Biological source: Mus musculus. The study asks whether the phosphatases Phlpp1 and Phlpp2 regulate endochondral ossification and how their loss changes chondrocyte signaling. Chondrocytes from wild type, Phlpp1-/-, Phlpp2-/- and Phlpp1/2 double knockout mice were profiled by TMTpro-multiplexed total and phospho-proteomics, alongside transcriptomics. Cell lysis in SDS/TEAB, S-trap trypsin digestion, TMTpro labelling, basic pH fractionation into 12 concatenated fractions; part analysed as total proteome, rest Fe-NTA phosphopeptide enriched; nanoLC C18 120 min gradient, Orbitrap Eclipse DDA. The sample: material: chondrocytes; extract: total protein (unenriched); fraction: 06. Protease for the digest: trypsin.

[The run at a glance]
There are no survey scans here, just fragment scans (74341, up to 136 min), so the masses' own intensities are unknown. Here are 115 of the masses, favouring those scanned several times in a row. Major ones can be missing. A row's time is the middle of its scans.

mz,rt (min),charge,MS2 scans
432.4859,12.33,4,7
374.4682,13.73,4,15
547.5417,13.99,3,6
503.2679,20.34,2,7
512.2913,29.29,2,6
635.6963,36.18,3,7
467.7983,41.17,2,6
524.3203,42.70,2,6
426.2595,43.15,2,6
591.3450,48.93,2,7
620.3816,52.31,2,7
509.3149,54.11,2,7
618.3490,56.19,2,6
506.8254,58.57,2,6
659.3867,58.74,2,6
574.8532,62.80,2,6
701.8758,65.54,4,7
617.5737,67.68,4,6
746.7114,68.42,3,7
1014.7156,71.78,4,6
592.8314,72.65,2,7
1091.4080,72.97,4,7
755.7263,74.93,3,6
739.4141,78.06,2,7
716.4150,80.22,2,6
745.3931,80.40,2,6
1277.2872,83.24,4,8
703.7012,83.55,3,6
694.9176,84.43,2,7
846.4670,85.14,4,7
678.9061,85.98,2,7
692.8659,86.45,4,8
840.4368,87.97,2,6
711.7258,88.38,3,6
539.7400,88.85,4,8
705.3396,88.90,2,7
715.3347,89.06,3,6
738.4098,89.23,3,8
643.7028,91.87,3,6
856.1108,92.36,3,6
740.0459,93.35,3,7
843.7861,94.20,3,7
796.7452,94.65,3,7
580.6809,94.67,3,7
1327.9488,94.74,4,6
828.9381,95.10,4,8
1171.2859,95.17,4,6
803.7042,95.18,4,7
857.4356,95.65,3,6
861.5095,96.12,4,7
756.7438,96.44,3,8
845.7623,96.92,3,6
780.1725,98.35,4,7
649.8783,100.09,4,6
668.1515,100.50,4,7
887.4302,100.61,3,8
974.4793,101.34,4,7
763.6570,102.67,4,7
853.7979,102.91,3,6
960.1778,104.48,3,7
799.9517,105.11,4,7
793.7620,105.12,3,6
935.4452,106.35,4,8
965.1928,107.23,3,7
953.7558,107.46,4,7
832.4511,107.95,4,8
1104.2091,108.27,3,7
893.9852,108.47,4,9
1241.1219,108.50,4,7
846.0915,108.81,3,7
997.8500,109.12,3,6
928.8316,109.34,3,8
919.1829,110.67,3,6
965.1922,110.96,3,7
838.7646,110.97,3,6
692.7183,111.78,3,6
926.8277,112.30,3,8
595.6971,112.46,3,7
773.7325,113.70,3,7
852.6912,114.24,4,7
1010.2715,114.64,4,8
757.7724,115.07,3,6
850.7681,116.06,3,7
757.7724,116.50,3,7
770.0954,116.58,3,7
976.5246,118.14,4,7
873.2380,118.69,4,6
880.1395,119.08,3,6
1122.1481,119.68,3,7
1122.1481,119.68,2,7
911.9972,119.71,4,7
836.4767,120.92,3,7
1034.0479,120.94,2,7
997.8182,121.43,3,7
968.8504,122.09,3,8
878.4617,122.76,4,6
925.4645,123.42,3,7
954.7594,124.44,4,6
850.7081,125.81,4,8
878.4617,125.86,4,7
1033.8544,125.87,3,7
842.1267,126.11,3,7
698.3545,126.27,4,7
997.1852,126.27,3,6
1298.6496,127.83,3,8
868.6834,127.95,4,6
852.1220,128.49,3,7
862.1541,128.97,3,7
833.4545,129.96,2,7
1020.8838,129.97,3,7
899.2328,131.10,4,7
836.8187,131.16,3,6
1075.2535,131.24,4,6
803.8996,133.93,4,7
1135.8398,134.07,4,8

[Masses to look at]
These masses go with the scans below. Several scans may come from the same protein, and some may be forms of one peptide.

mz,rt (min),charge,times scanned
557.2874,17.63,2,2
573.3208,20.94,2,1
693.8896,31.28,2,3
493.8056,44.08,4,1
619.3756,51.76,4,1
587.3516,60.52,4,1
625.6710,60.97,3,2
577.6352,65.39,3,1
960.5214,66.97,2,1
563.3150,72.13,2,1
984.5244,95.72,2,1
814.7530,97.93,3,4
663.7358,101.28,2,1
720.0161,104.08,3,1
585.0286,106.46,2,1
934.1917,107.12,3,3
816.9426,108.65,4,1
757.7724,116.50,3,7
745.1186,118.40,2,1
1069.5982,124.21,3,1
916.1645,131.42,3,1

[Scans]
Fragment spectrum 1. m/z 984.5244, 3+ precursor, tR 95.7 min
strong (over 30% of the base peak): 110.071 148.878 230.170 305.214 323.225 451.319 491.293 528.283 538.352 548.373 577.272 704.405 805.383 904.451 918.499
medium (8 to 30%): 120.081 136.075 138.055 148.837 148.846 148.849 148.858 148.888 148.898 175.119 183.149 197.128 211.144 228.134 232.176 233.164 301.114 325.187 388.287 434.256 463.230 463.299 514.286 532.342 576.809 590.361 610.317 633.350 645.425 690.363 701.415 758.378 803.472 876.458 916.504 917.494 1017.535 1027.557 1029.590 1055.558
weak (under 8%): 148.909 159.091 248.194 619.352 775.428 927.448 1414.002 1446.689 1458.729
Fragment matches: [(110.071, "immonium H"), (136.075, "immonium Y"), (159.091, "immonium W"), (183.149, "int(PI-CO)"), (211.144, "int(PI)"), (228.134, "int(IN)"), (305.214, "intact tag"), (325.187, "int(PIN)"), (451.319, "y1"), (463.230, "int(DHPI)"), (463.299, "a1"), (491.293, "b1"), (528.283, "b6++"), (538.352, "y2"), (576.809, "b7++"), (590.361, "b2"), (610.317, "int(PINLGD)"), (633.350, "b8++"), (701.415, "y3"), (704.405, "b3"), (775.428, "b11++"), (803.472, "b4"), (916.504, "y5"), (918.499, "b5"), (1027.557, "a6"), (1029.590, "y6"), (1055.558, "b6"), (1458.729, "y10")]
Sequences that fit:
1. [TMTpro]-WVNVDHPINLGDEQLSQYSK[TMTpro] picked at isotope +1 - 0.99
Source protein: E3 ubiquitin-protein ligase RNF10 (Rnf10, Q3UIW5)

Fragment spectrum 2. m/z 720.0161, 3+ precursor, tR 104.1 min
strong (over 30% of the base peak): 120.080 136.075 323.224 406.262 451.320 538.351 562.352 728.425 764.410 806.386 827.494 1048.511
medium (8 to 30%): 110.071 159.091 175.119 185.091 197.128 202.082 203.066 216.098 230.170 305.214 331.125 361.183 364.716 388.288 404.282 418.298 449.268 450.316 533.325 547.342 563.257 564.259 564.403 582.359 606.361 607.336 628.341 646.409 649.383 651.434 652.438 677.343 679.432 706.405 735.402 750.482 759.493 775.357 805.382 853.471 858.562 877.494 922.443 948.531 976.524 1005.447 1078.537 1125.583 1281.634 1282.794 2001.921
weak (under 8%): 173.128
Fragment matches: [(202.082, "y2-H2O"), (203.066, "y2-NH3"), (305.214, "intact tag"), (449.268, "b2"), (562.352, "b3"), (649.383, "b4"), (764.410, "b5"), (877.494, "b6"), (948.531, "b7")]
Sequences that fit:
1. [TMTpro]-SGLSDLAESLTNDTETNS - 0.90
Source protein: THO complex subunit 1 (Thoc1, Q8R3N6)

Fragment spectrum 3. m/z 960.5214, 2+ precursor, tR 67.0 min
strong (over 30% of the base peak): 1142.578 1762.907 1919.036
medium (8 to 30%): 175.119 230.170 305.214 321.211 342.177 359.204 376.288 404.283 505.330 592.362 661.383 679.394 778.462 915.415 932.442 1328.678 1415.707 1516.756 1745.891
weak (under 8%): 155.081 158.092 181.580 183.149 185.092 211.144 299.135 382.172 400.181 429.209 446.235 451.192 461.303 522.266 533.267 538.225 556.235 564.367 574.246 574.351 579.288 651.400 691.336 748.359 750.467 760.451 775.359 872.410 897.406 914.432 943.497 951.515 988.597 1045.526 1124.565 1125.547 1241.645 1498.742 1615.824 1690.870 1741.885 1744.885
Fragment matches: [(158.092, "y1-NH3"), (175.119, "y1"), (183.149, "int(PL-CO)"), (185.092, "int(PS)"), (211.144, "int(PL)"), (299.135, "int(PSGG)"), (305.214, "intact tag"), (342.177, "y3-NH3"), (359.204, "y3"), (376.288, "a1"), (400.181, "int(PSGGT)"), (404.283, "b1"), (429.209, "y4-NH3"), (446.235, "y4"), (505.330, "b2"), (533.267, "y5"), (564.367, "a3"), (574.351, "b3-H2O"), (592.362, "b3"), (651.400, "a4"), (661.383, "b4-H2O"), (679.394, "b4"), (691.336, "y7"), (748.359, "y8"), (750.467, "a5"), (760.451, "b5-H2O"), (778.462, "b5"), (914.432, "y10-H2O"), (915.415, "y10-NH3"), (932.442, "y10"), (951.515, "parent-H2O++"), (988.597, "b7"), (1045.526, "y11"), (1124.565, "y12-H2O"), (1125.547, "y12-NH3"), (1142.578, "y12"), (1241.645, "y13"), (1328.678, "y14"), (1415.707, "y15"), (1498.742, "y16-H2O"), (1516.756, "y16")]
Sequences that fit:
1. [TMTpro]-VTSSVPLPSGGTSSPSR - 0.99
Source protein: Sorting nexin-17 (Snx17, Q8BVL3)

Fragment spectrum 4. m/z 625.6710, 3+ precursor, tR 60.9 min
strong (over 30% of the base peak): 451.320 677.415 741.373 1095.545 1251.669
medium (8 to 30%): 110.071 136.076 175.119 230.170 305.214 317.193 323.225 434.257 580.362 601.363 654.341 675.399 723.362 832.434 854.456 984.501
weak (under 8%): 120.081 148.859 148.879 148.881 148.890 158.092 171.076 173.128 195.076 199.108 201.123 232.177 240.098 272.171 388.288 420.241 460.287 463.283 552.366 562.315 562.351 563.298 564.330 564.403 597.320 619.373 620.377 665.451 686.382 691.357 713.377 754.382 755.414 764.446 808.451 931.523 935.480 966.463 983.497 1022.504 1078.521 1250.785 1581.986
Fragment matches: [(136.076, "immonium Y"), (305.214, "intact tag"), (434.257, "b1"), (451.320, "y1"), (562.351, "y2-H2O"), (580.362, "y2"), (597.320, "b2"), (654.341, "b3"), (677.415, "y3"), (713.377, "a4"), (723.362, "b4-H2O"), (741.373, "b4"), (764.446, "y4"), (854.456, "b5"), (983.497, "b6")]
Sequences that fit:
1. [TMTpro]-EYGSLEQSPEK[TMTpro] - 0.99
Source protein: E3 ubiquitin-protein ligase RNF10 (Rnf10, Q3UIW5)

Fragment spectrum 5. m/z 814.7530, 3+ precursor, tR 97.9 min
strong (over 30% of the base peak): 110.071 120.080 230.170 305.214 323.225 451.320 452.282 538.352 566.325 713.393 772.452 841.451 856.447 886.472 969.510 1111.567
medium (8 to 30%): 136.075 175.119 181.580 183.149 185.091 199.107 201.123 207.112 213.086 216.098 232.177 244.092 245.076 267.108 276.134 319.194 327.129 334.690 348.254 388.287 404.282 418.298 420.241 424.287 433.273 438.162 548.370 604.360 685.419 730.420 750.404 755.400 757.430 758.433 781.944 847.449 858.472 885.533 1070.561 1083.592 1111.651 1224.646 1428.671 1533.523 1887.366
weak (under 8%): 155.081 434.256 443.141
Fragment matches: [(120.080, "immonium F"), (201.123, "int(LS)"), (216.098, "int(TN)"), (244.092, "int(NE)"), (245.076, "int(ED)"), (276.134, "int(FQ)"), (305.214, "intact tag"), (424.287, "a1"), (451.320, "y1"), (452.282, "b1"), (538.352, "y2"), (566.325, "b2"), (685.419, "y3"), (713.393, "b3"), (772.452, "y4"), (841.451, "b4"), (885.533, "y5"), (969.510, "b5"), (1070.561, "b6"), (1428.671, "b9")]
Sequences that fit:
1. [TMTpro]-FNFQQTNEDELSFSK[TMTpro] - 0.99
Source protein: Rho guanine nucleotide exchange factor 7 (Arhgef7, Q9ES28)

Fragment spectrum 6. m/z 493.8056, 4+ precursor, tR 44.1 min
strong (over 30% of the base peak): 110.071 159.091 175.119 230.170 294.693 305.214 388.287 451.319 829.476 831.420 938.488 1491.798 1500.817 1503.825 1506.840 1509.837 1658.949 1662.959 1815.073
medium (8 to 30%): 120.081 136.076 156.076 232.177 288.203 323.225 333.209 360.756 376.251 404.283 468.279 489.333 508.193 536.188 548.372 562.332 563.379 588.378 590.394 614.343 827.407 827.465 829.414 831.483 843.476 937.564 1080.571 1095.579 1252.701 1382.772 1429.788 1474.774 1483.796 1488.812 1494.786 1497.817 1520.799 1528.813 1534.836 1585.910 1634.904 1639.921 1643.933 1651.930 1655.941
Fragment matches: [(305.214, "intact tag"), (360.756, "y3++"), (451.319, "y1"), (562.332, "b4++"), (590.394, "y2-NH3"), (1252.701, "b5")]
Sequences that fit:
1. [TMTpro]-K[TMTpro]EQEELRK[TMTpro] - 0.90
Source protein: GDP-fucose protein O-fucosyltransferase 2 (Pofut2, Q8VHI3)

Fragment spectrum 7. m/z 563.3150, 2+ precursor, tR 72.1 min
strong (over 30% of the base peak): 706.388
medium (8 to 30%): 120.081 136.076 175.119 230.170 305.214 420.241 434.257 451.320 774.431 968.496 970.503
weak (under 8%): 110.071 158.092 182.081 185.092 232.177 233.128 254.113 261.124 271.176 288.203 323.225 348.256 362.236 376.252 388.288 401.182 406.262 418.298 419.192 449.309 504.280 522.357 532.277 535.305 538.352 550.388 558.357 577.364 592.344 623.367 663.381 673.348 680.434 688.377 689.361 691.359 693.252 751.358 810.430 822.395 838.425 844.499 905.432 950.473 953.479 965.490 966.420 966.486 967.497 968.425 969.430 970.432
Fragment matches: [(120.081, "immonium F"), (158.092, "y1-NH3"), (175.119, "y1"), (185.092, "int(PS)"), (271.176, "y2-NH3"), (288.203, "y2"), (305.214, "intact tag"), (419.192, "int(PSSF)"), (420.241, "b1"), (532.277, "int(PSSFL)"), (673.348, "b4-H2O"), (688.377, "y6-H2O"), (689.361, "y6-NH3"), (691.359, "b4"), (706.388, "y6"), (810.430, "a5"), (838.425, "b5")]
Sequences that fit:
1. [TMTpro]-DPSSFLR - 0.35
Source protein: Integrin, alpha 10 (Itga10, E9Q6R1), if the peptide is right

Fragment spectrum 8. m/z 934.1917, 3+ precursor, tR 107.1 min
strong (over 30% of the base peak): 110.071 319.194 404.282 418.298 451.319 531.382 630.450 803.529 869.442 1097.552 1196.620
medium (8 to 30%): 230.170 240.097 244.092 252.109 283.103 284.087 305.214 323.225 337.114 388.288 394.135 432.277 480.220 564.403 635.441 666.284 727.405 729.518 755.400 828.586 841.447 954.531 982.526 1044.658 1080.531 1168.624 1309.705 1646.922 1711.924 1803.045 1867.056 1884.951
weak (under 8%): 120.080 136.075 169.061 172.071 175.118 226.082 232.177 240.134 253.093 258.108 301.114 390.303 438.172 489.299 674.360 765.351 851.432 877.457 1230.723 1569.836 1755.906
Fragment matches: [(110.071, "immonium H"), (240.134, "int(PAA)"), (305.214, "intact tag"), (390.303, "a1"), (418.298, "b1"), (451.319, "y1"), (531.382, "b2"), (564.403, "y2"), (630.450, "b3"), (635.441, "y3"), (729.518, "b4"), (803.529, "y5"), (828.586, "b5"), (1044.658, "b7"), (1230.723, "b9"), (1569.836, "b12"), (1755.906, "b14"), (1884.951, "b15")]
Sequences that fit:
1. [TMTpro]-LLVVVTDGESHDGEELPAALK[TMTpro] - 0.99
Source protein: Integrin, alpha 10 (Itga10, E9Q6R1)

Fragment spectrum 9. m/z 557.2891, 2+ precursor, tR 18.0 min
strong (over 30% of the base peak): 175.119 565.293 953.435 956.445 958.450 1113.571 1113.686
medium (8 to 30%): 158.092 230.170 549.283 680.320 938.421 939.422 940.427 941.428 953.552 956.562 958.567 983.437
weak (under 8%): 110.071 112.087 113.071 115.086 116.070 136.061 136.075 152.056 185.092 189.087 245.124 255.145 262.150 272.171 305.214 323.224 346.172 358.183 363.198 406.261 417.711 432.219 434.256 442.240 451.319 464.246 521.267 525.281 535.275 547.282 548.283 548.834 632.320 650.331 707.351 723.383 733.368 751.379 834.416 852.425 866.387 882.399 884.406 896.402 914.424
Fragment matches: [(112.087, "immonium R-NH3"), (158.092, "y1-NH3"), (175.119, "y1"), (245.124, "y2-NH3"), (262.150, "y2"), (305.214, "intact tag"), (346.172, "y3-NH3"), (363.198, "y3"), (406.261, "a1"), (434.256, "b1"), (464.246, "y4"), (547.282, "y5-H2O"), (548.283, "parent-H2O++"), (549.283, "b2"), (565.293, "y5"), (632.320, "b3-H2O"), (650.331, "b3"), (680.320, "y6"), (723.383, "a4"), (733.368, "b4-H2O"), (751.379, "b4"), (834.416, "b5-H2O"), (852.425, "b5"), (1113.571, "parent")]
Sequences that fit:
1. [TMTpro]-EDTTTSR - 0.99
Source protein: Endosome-associated-trafficking regulator 1 (Entr1, A2AIW0)

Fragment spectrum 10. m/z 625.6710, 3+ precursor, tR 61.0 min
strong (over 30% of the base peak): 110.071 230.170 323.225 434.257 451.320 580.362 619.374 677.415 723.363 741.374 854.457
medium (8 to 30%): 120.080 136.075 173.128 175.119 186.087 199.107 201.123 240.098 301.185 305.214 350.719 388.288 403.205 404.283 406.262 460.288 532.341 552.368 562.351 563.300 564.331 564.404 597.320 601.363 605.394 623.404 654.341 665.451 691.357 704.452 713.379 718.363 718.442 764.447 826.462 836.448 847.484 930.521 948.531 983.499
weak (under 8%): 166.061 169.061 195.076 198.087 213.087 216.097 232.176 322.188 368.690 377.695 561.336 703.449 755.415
The same precursor as scan 4 and at about the same time. The peaks in common include scan 4's b3, b4, b5, b6, y1, y2, y3 and y4.
Fragment matches: [(136.075, "immonium Y"), (173.128, "int(SL-CO)"), (198.087, "int(QS-H2O)"), (201.123, "int(SL)"), (216.097, "int(QS)"), (305.214, "intact tag"), (406.262, "a1"), (434.257, "b1"), (451.320, "y1"), (562.351, "y2-H2O"), (580.362, "y2"), (597.320, "b2"), (654.341, "b3"), (677.415, "y3"), (713.379, "a4"), (723.363, "b4-H2O"), (741.374, "b4"), (764.447, "y4"), (826.462, "a5"), (836.448, "b5-H2O"), (854.457, "b5"), (983.499, "b6")]
Sequences that fit:
1. [TMTpro]-EYGSLEQSPEK[TMTpro] - 0.99
Source protein: E3 ubiquitin-protein ligase RNF10 (Rnf10, Q3UIW5)

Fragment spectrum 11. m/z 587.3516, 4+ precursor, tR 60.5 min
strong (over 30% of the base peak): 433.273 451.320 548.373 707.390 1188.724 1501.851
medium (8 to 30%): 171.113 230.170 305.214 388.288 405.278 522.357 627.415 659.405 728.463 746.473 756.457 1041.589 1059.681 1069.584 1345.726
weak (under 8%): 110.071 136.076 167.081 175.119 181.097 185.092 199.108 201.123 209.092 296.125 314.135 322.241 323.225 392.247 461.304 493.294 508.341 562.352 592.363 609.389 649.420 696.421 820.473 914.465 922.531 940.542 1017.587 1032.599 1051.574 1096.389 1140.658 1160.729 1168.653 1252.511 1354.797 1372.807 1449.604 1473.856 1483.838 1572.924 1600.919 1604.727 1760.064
Fragment matches: [(167.081, "int(PS-H2O)"), (171.113, "int(PT-CO)"), (181.097, "int(PT-H2O)"), (185.092, "int(PS)"), (199.108, "int(PT)"), (296.125, "int(EPS-H2O)"), (305.214, "intact tag"), (314.135, "int(EPS)"), (405.278, "a1"), (433.273, "b1"), (451.320, "y1"), (548.373, "y2"), (562.352, "int(K[TMTpro]E)"), (627.415, "int(PPK[TMTpro])"), (649.420, "y3"), (659.405, "int(PK[TMTpro]E)"), (728.463, "y4-H2O"), (746.473, "y4"), (756.457, "int(PPK[TMTpro]E)"), (940.542, "int(PPK[TMTpro]EPS)"), (1059.681, "b4"), (1140.658, "y8-H2O"), (1160.729, "a5"), (1188.724, "b5"), (1354.797, "b7-H2O"), (1372.807, "b7"), (1473.856, "a8"), (1483.838, "b8-H2O"), (1501.851, "b8"), (1572.924, "a9"), (1600.919, "b9")]
Sequences that fit:
1. [TMTpro]-QPPK[TMTpro]EPSEVPTPK[TMTpro] - 0.99
Source protein: High mobility group protein HMG-I/HMG-Y (Q3TVP0)

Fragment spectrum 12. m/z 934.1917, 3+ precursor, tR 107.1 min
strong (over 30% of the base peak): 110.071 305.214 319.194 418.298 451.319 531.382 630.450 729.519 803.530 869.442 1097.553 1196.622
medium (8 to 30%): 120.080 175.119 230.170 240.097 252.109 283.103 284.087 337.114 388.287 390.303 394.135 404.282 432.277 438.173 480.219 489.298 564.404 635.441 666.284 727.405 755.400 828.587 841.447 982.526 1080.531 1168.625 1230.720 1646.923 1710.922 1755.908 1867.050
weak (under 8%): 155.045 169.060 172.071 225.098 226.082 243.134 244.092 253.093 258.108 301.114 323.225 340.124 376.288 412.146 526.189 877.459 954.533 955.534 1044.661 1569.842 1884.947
The same precursor as scan 8 and at about the same time. Recurring here: that scan's b9, b12, b14, b15, y1, y2, y3 and y5.
Fragment matches: [(110.071, "immonium H"), (305.214, "intact tag"), (340.124, "int(SHD)"), (390.303, "a1"), (418.298, "b1"), (451.319, "y1"), (531.382, "b2"), (564.404, "y2"), (630.450, "b3"), (635.441, "y3"), (729.519, "b4"), (803.530, "y5"), (828.587, "b5"), (1044.661, "b7"), (1230.720, "b9"), (1569.842, "b12"), (1755.908, "b14"), (1884.947, "b15")]
Sequences that fit:
1. [TMTpro]-LLVVVTDGESHDGEELPAALK[TMTpro] - 0.99
Source protein: Integrin, alpha 10 (Itga10, E9Q6R1)

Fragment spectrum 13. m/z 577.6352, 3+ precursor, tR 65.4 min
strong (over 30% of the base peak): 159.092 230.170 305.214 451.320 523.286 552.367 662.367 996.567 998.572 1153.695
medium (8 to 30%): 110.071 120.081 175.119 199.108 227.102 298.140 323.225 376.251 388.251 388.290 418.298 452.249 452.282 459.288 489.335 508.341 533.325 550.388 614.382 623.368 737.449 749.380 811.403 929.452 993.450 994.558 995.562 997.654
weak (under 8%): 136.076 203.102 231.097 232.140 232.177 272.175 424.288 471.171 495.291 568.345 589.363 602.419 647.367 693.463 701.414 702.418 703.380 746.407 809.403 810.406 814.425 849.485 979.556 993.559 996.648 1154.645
Fragment matches: [(159.092, "immonium W"), (298.140, "int(APE)"), (305.214, "intact tag"), (451.320, "y1"), (452.249, "b1"), (459.288, "b2-CH4SO"), (471.171, "int(PEED)"), (495.291, "a2"), (523.286, "b2"), (552.367, "y2"), (749.380, "b4"), (814.425, "b5-CH4SO"), (929.452, "b6-CH4SO"), (993.450, "b6")]
Sequences that fit:
1. [TMTpro]-M[Oxidation]APEEDWTK[TMTpro] - 0.99
Source protein: GDP-fucose protein O-fucosyltransferase 2 (Pofut2, Q8VHI3)

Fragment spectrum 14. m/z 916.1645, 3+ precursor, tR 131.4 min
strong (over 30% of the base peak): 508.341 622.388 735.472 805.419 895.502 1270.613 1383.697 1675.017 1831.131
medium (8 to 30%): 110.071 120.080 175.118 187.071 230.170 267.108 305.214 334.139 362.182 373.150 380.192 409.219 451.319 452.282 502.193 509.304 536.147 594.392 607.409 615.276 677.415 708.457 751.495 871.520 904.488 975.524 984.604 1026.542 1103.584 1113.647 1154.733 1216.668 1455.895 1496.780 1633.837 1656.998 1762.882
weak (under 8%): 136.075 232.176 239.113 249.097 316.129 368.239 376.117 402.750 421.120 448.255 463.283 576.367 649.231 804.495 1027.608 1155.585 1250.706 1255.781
Fragment matches: [(110.071, "immonium H"), (120.080, "immonium F"), (136.075, "immonium Y"), (239.113, "int(HE-CO)"), (249.097, "int(HE-H2O)"), (267.108, "int(HE)"), (305.214, "intact tag"), (362.182, "int(IHE-H2O)"), (376.117, "int(MED)"), (380.192, "int(IHE)"), (421.120, "int(C[Carbamidomethyl]ME)"), (451.319, "y1"), (452.282, "b1"), (508.341, "y2"), (509.304, "b2"), (536.147, "int(C[Carbamidomethyl]MED)"), (594.392, "a3"), (607.409, "y3"), (622.388, "b3"), (708.457, "y4"), (735.472, "b4"), (871.520, "y5"), (895.502, "b5"), (984.604, "y6"), (1026.542, "b6"), (1113.647, "y7"), (1155.585, "b7"), (1250.706, "y8"), (1270.613, "b8"), (1383.697, "b9"), (1496.780, "b10"), (1633.837, "b11"), (1762.882, "b12")]
Sequences that fit:
1. [TMTpro]-FGIIC[Carbamidomethyl]MEDLIHEIYTVGK[TMTpro] - 0.99
Source protein: Large ribosomal subunit protein uL30 (Rpl7, P14148)

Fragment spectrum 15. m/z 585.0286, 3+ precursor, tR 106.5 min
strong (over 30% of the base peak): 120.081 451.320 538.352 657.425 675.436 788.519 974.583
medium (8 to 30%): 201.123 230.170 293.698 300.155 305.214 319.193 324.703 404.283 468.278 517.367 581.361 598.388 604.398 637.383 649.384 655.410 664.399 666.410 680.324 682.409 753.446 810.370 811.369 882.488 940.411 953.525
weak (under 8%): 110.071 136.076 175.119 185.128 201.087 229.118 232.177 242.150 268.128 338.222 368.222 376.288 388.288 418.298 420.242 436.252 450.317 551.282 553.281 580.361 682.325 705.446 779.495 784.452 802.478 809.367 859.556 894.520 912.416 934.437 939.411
Fragment matches: [(185.128, "int(AL)"), (201.123, "int(IS)"), (229.118, "int(DL)"), (242.150, "int(LQ)"), (300.155, "int(LAD)"), (305.214, "intact tag"), (324.703, "y3-H2O++"), (376.288, "a1"), (404.283, "b1"), (451.320, "y1"), (517.367, "b2"), (538.352, "y2"), (604.398, "b3"), (649.384, "y3-NH3"), (657.425, "b4-H2O"), (666.410, "y3"), (675.436, "b4"), (779.495, "y4"), (788.519, "b5"), (859.556, "b6"), (894.520, "y5"), (974.583, "b7")]
Sequences that fit:
1. [TMTpro]-VISALADLQSK[TMTpro] - 0.99
Source protein: Kinesin-like protein KIF1C (Kif1c, O35071)

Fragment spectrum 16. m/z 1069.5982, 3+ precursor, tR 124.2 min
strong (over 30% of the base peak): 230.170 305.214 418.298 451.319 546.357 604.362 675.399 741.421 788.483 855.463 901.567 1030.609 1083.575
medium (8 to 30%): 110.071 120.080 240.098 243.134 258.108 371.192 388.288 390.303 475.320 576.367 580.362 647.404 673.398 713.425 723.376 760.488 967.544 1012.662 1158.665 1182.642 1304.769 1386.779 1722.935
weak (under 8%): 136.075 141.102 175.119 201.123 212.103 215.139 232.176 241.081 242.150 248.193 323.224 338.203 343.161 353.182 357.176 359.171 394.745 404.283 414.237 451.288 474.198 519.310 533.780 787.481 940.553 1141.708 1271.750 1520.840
Fragment matches: [(110.071, "immonium H"), (120.080, "immonium F"), (175.119, "y1"), (305.214, "intact tag"), (343.161, "int(NID)"), (357.176, "int(LEGG)"), (390.303, "a1"), (418.298, "b1"), (475.320, "b2"), (533.780, "b7-NH3++"), (576.367, "a3"), (604.362, "b3"), (713.425, "a4"), (741.421, "b4"), (855.463, "b5"), (1083.575, "b7"), (1182.642, "b8")]
Sequences that fit:
1. [TMTpro]-LGEHNIDVLEGGEQFIDAEK[TMTpro]IIR picked at isotope +3 - 0.80
Source protein: RIKEN cDNA 1810009J06 gene (1810009J06Rik, Q9CPN7), if the peptide is right

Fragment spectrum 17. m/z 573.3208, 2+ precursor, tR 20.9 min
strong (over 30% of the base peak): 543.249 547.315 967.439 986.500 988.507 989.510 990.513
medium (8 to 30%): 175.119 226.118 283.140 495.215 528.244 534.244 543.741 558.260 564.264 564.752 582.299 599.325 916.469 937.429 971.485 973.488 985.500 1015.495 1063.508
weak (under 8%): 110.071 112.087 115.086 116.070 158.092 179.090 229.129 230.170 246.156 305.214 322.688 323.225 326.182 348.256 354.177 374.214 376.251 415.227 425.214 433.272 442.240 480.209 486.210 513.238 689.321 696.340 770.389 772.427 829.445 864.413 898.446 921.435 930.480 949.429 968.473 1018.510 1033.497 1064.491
Fragment matches: [(112.087, "immonium R-NH3"), (158.092, "y1-NH3"), (175.119, "y1"), (229.129, "y2-NH3"), (246.156, "y2"), (305.214, "intact tag"), (348.256, "a1"), (374.214, "y4"), (376.251, "b1"), (433.272, "b2"), (547.315, "b3"), (582.299, "y6-NH3"), (599.325, "y6"), (696.340, "y7-NH3"), (770.389, "y8"), (772.427, "b5"), (829.445, "b6")]
Sequences that fit:
1. [TMTpro]-AGNPQGAAR - 0.99
Source protein: FK506-binding protein-like (Fkbpl, O35450)

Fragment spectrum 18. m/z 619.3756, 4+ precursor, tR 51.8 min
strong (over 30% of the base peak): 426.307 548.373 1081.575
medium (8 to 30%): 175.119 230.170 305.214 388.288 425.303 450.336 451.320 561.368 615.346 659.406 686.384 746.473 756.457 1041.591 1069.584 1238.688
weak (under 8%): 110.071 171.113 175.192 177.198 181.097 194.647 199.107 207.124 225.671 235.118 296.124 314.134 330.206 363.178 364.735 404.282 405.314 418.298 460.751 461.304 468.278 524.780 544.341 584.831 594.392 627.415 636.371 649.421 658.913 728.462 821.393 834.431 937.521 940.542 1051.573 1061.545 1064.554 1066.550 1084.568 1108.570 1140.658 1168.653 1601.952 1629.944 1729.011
Relative to scan 11, this peptide measures about 128.10 Da heavier. Recurring here: that scan's y1, y2, y3 and y4. Shifted by that mass: scan 11's b1 to 561.368 (b2 here), b8 to 1629.944 (b9 here), b9 to 1729.011 (b10 here).
Fragment matches: [(296.124, "int(EPS-H2O)"), (305.214, "intact tag"), (314.134, "int(EPS)"), (364.735, "y4-H2O++"), (405.314, "a1"), (451.320, "y1"), (544.341, "b2-NH3"), (548.373, "y2"), (561.368, "b2"), (594.392, "b5++"), (627.415, "int(PPK[TMTpro])"), (649.421, "y3"), (658.913, "b6++"), (659.406, "int(PK[TMTpro]E)"), (728.462, "y4-H2O"), (746.473, "y4"), (756.457, "int(PPK[TMTpro]E)"), (940.542, "int(PPK[TMTpro]EPS)"), (1140.658, "y8-H2O"), (1601.952, "a9"), (1629.944, "b9"), (1729.011, "b10")]
Sequences that fit:
1. [TMTpro]-KQPPK[TMTpro]EPSEVPTPK[TMTpro] - 0.75
2. K[TMTpro]QPPK[TMTpro]EPSEVPTPK[TMTpro] - 0.25
Source protein: High mobility group protein HMG-I/HMG-Y (Q3TVP0)

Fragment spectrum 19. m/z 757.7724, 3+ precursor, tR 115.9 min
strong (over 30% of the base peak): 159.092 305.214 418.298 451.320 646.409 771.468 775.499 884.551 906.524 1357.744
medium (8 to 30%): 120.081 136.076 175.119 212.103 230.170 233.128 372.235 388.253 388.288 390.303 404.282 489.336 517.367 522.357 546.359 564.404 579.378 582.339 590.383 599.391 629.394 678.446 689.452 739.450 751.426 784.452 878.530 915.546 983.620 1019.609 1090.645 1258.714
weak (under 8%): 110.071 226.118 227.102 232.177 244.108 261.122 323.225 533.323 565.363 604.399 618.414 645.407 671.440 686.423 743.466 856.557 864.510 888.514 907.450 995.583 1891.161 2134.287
Fragment matches: [(136.076, "immonium Y"), (159.092, "immonium W"), (212.103, "int(PN)"), (227.102, "int(EP)"), (233.128, "int(PY-CO)"), (244.108, "int(WG)"), (261.122, "int(PY)"), (305.214, "intact tag"), (388.253, "y4++"), (390.303, "a1"), (418.298, "b1"), (451.320, "y1"), (517.367, "b2"), (564.404, "y2"), (618.414, "a3"), (646.409, "b3"), (678.446, "y3"), (743.466, "b4"), (775.499, "y4"), (878.530, "a5"), (888.514, "b5-H2O"), (906.524, "b5"), (995.583, "y6"), (1019.609, "b6"), (1090.645, "b7"), (1258.714, "b8-H2O")]
Sequences that fit:
1. [TMTpro]-IVEPYIAWGYPNLK[TMTpro] - 0.99
Source protein: Large ribosomal subunit protein uL30 (Rpl7, P14148)

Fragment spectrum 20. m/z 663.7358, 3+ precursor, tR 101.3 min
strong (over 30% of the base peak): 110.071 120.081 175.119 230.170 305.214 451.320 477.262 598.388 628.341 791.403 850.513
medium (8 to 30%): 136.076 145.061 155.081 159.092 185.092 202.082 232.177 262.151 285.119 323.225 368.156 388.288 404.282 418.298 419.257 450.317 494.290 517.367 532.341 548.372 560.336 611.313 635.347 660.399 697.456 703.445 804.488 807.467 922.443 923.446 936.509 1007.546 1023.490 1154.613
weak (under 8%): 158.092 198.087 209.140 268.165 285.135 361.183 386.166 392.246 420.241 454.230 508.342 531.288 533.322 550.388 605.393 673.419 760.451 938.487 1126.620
Fragment matches: [(110.071, "immonium H"), (120.081, "immonium F"), (159.092, "immonium W"), (268.165, "int(VPA)"), (305.214, "intact tag"), (404.282, "b1"), (451.320, "y1"), (494.290, "b5++"), (517.367, "b2"), (703.445, "b3"), (804.488, "y5"), (850.513, "b4")]
Sequences that fit:
1. [TMTpro]-VIWFHVVPAANK[TMTpro] - 0.99
Source protein: Partitioning defective 3 homolog (Pard3, Q99NH2)

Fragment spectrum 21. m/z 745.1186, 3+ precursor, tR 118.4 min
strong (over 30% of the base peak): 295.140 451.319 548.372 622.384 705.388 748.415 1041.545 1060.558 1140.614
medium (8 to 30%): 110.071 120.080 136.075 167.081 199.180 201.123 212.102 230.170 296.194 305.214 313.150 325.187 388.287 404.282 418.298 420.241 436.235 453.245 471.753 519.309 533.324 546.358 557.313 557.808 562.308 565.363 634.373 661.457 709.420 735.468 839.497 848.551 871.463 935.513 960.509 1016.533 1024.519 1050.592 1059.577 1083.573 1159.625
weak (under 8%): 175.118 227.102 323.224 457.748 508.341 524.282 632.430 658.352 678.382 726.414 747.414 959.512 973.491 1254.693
Fragment matches: [(295.140, "int(TNP-H2O)"), (305.214, "intact tag"), (313.150, "int(TNP)"), (420.241, "b1"), (451.319, "y1"), (533.324, "b2"), (565.363, "y2"), (622.384, "y3"), (634.373, "b3"), (735.468, "y4"), (748.415, "b4"), (848.551, "y5"), (959.512, "b6"), (1060.558, "b7"), (1159.625, "b8"), (1254.693, "b9-H2O")]
Sequences that fit:
1. [TMTpro]-N[Deamidated]LTNPNTVIILIGNK[TMTpro] - 0.99
Source protein: Ras-related protein Rab-14 (Rab14, Q91V41)

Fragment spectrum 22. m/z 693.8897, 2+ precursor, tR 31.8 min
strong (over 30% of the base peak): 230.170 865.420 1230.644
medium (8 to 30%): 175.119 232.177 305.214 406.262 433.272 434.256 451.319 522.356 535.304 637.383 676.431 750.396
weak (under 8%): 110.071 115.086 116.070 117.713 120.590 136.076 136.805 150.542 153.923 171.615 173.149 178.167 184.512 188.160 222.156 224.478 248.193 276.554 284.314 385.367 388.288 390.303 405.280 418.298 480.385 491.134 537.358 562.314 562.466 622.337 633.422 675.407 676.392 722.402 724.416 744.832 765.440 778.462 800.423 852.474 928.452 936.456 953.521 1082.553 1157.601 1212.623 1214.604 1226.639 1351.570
Fragment matches: [(305.214, "intact tag"), (406.262, "a1"), (434.256, "b1"), (451.319, "y1"), (522.356, "y2"), (535.304, "b2"), (622.337, "b3"), (637.383, "y3"), (722.402, "a4"), (750.396, "b4"), (765.440, "y4"), (852.474, "y5"), (865.420, "b5"), (936.456, "b6"), (953.521, "y6")]
Sequences that fit:
1. [TMTpro]-ETSQDAK[TMTpro] - 0.98
Source protein: Kinesin-like protein KIF1C (Kif1c, O35071)

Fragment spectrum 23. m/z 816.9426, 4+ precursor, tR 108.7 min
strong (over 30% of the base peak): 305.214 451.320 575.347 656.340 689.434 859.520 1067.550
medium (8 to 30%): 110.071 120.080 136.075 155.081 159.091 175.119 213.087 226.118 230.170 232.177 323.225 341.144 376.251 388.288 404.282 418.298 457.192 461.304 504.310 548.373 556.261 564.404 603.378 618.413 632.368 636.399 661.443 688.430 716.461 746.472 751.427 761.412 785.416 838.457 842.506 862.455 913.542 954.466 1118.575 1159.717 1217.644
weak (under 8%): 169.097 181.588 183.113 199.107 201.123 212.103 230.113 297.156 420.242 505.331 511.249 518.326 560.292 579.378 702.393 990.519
Fragment matches: [(305.214, "intact tag"), (376.251, "b1"), (451.320, "y1"), (457.192, "int(PTEE)"), (504.310, "b2"), (556.261, "int(PTEEV)"), (579.378, "y2"), (632.368, "b3"), (636.399, "y3"), (751.427, "y4"), (761.412, "b4"), (838.457, "y5"), (862.455, "b5"), (990.519, "b6"), (1118.575, "b7"), (1217.644, "b8")]
Sequences that fit:
1. [TMTpro]-AQQETQQVPTEEVSLEVLLSN[Deamidated]GQK[TMTpro] - 0.99
Source protein: Sorting nexin-17 (Snx17, Q8BVL3)

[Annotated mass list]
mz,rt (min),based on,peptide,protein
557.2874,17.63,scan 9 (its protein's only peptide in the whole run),[TMTpro]-EDTTTSR,Entr1 (rests on one peptide)
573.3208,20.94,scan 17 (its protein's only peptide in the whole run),[TMTpro]-AGNPQGAAR,Fkbpl (rests on one peptide)
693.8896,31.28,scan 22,[TMTpro]-ETSQDAK[TMTpro],Kif1c
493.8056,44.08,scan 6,[TMTpro]-K[TMTpro]EQEELRK[TMTpro],Pofut2
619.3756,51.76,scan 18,[TMTpro]-KQPPK[TMTpro]EPSEVPTPK[TMTpro] (site uncertain),High mobility group protein HMG-I/HMG-Y (Q3TVP0)
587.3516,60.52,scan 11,[TMTpro]-QPPK[TMTpro]EPSEVPTPK[TMTpro],High mobility group protein HMG-I/HMG-Y (Q3TVP0)
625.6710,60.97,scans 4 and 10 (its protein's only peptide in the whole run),[TMTpro]-EYGSLEQSPEK[TMTpro],Rnf10 (rests on one peptide)
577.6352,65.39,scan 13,[TMTpro]-M[Oxidation]APEEDWTK[TMTpro],Pofut2
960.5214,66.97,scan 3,[TMTpro]-VTSSVPLPSGGTSSPSR,Snx17
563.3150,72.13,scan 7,[TMTpro]-DPSSFLR (only a guess),"Itga10, if the peptide is right"
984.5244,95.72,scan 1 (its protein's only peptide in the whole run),[TMTpro]-WVNVDHPINLGDEQLSQYSK[TMTpro] picked at isotope +1,Rnf10 (rests on one peptide)
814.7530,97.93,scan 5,[TMTpro]-FNFQQTNEDELSFSK[TMTpro],Arhgef7
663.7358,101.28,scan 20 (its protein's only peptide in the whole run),[TMTpro]-VIWFHVVPAANK[TMTpro],Pard3 (rests on one peptide)
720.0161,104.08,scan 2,[TMTpro]-SGLSDLAESLTNDTETNS,Thoc1
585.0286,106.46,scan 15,[TMTpro]-VISALADLQSK[TMTpro],Kif1c
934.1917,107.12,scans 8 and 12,[TMTpro]-LLVVVTDGESHDGEELPAALK[TMTpro],Itga10
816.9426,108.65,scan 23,[TMTpro]-AQQETQQVPTEEVSLEVLLSN[Deamidated]GQK[TMTpro],Snx17
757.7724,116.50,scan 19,[TMTpro]-IVEPYIAWGYPNLK[TMTpro],Rpl7
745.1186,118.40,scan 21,[TMTpro]-N[Deamidated]LTNPNTVIILIGNK[TMTpro],Rab14
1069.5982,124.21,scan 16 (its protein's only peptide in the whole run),[TMTpro]-LGEHNIDVLEGGEQFIDAEK[TMTpro]IIR picked at isotope +3 (uncertain),"RIKEN cDNA 1810009J06 gene (Q9CPN7), if the peptide is right (rests on one peptide)"
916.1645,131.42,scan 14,[TMTpro]-FGIIC[Carbamidomethyl]MEDLIHEIYTVGK[TMTpro],Rpl7

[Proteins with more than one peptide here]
- Scans 1, 4 and 10: 2 peptides of E3 ubiquitin-protein ligase RNF10 (Rnf10, Q3UIW5). These scans cover residues 312-331 and 523-533 of its 804 residues.
- Scans 3 and 23: 2 peptides of Sorting nexin-17 (Snx17, Q8BVL3). These scans cover residues 105-128 and 323-339 of its 470 residues.
- Scans 6 and 13: 2 peptides of GDP-fucose protein O-fucosyltransferase 2 (Pofut2, Q8VHI3). These scans cover residues 267-275 and 337-344 of its 429 residues.
- Scans 11 and 18: 2 peptides of High mobility group protein HMG-I/HMG-Y (Q3TVP0). These scans cover residues 31-44 of its 96 residues.
- Scans 14 and 19: 2 peptides of Large ribosomal subunit protein uL30 (Rpl7, P14148). These scans cover residues 157-170 and 204-221 of its 270 residues.
- Scans 15 and 22: 2 peptides of Kinesin-like protein KIF1C (Kif1c, O35071). These scans cover residues 19-25 and 281-291 of its 1100 residues.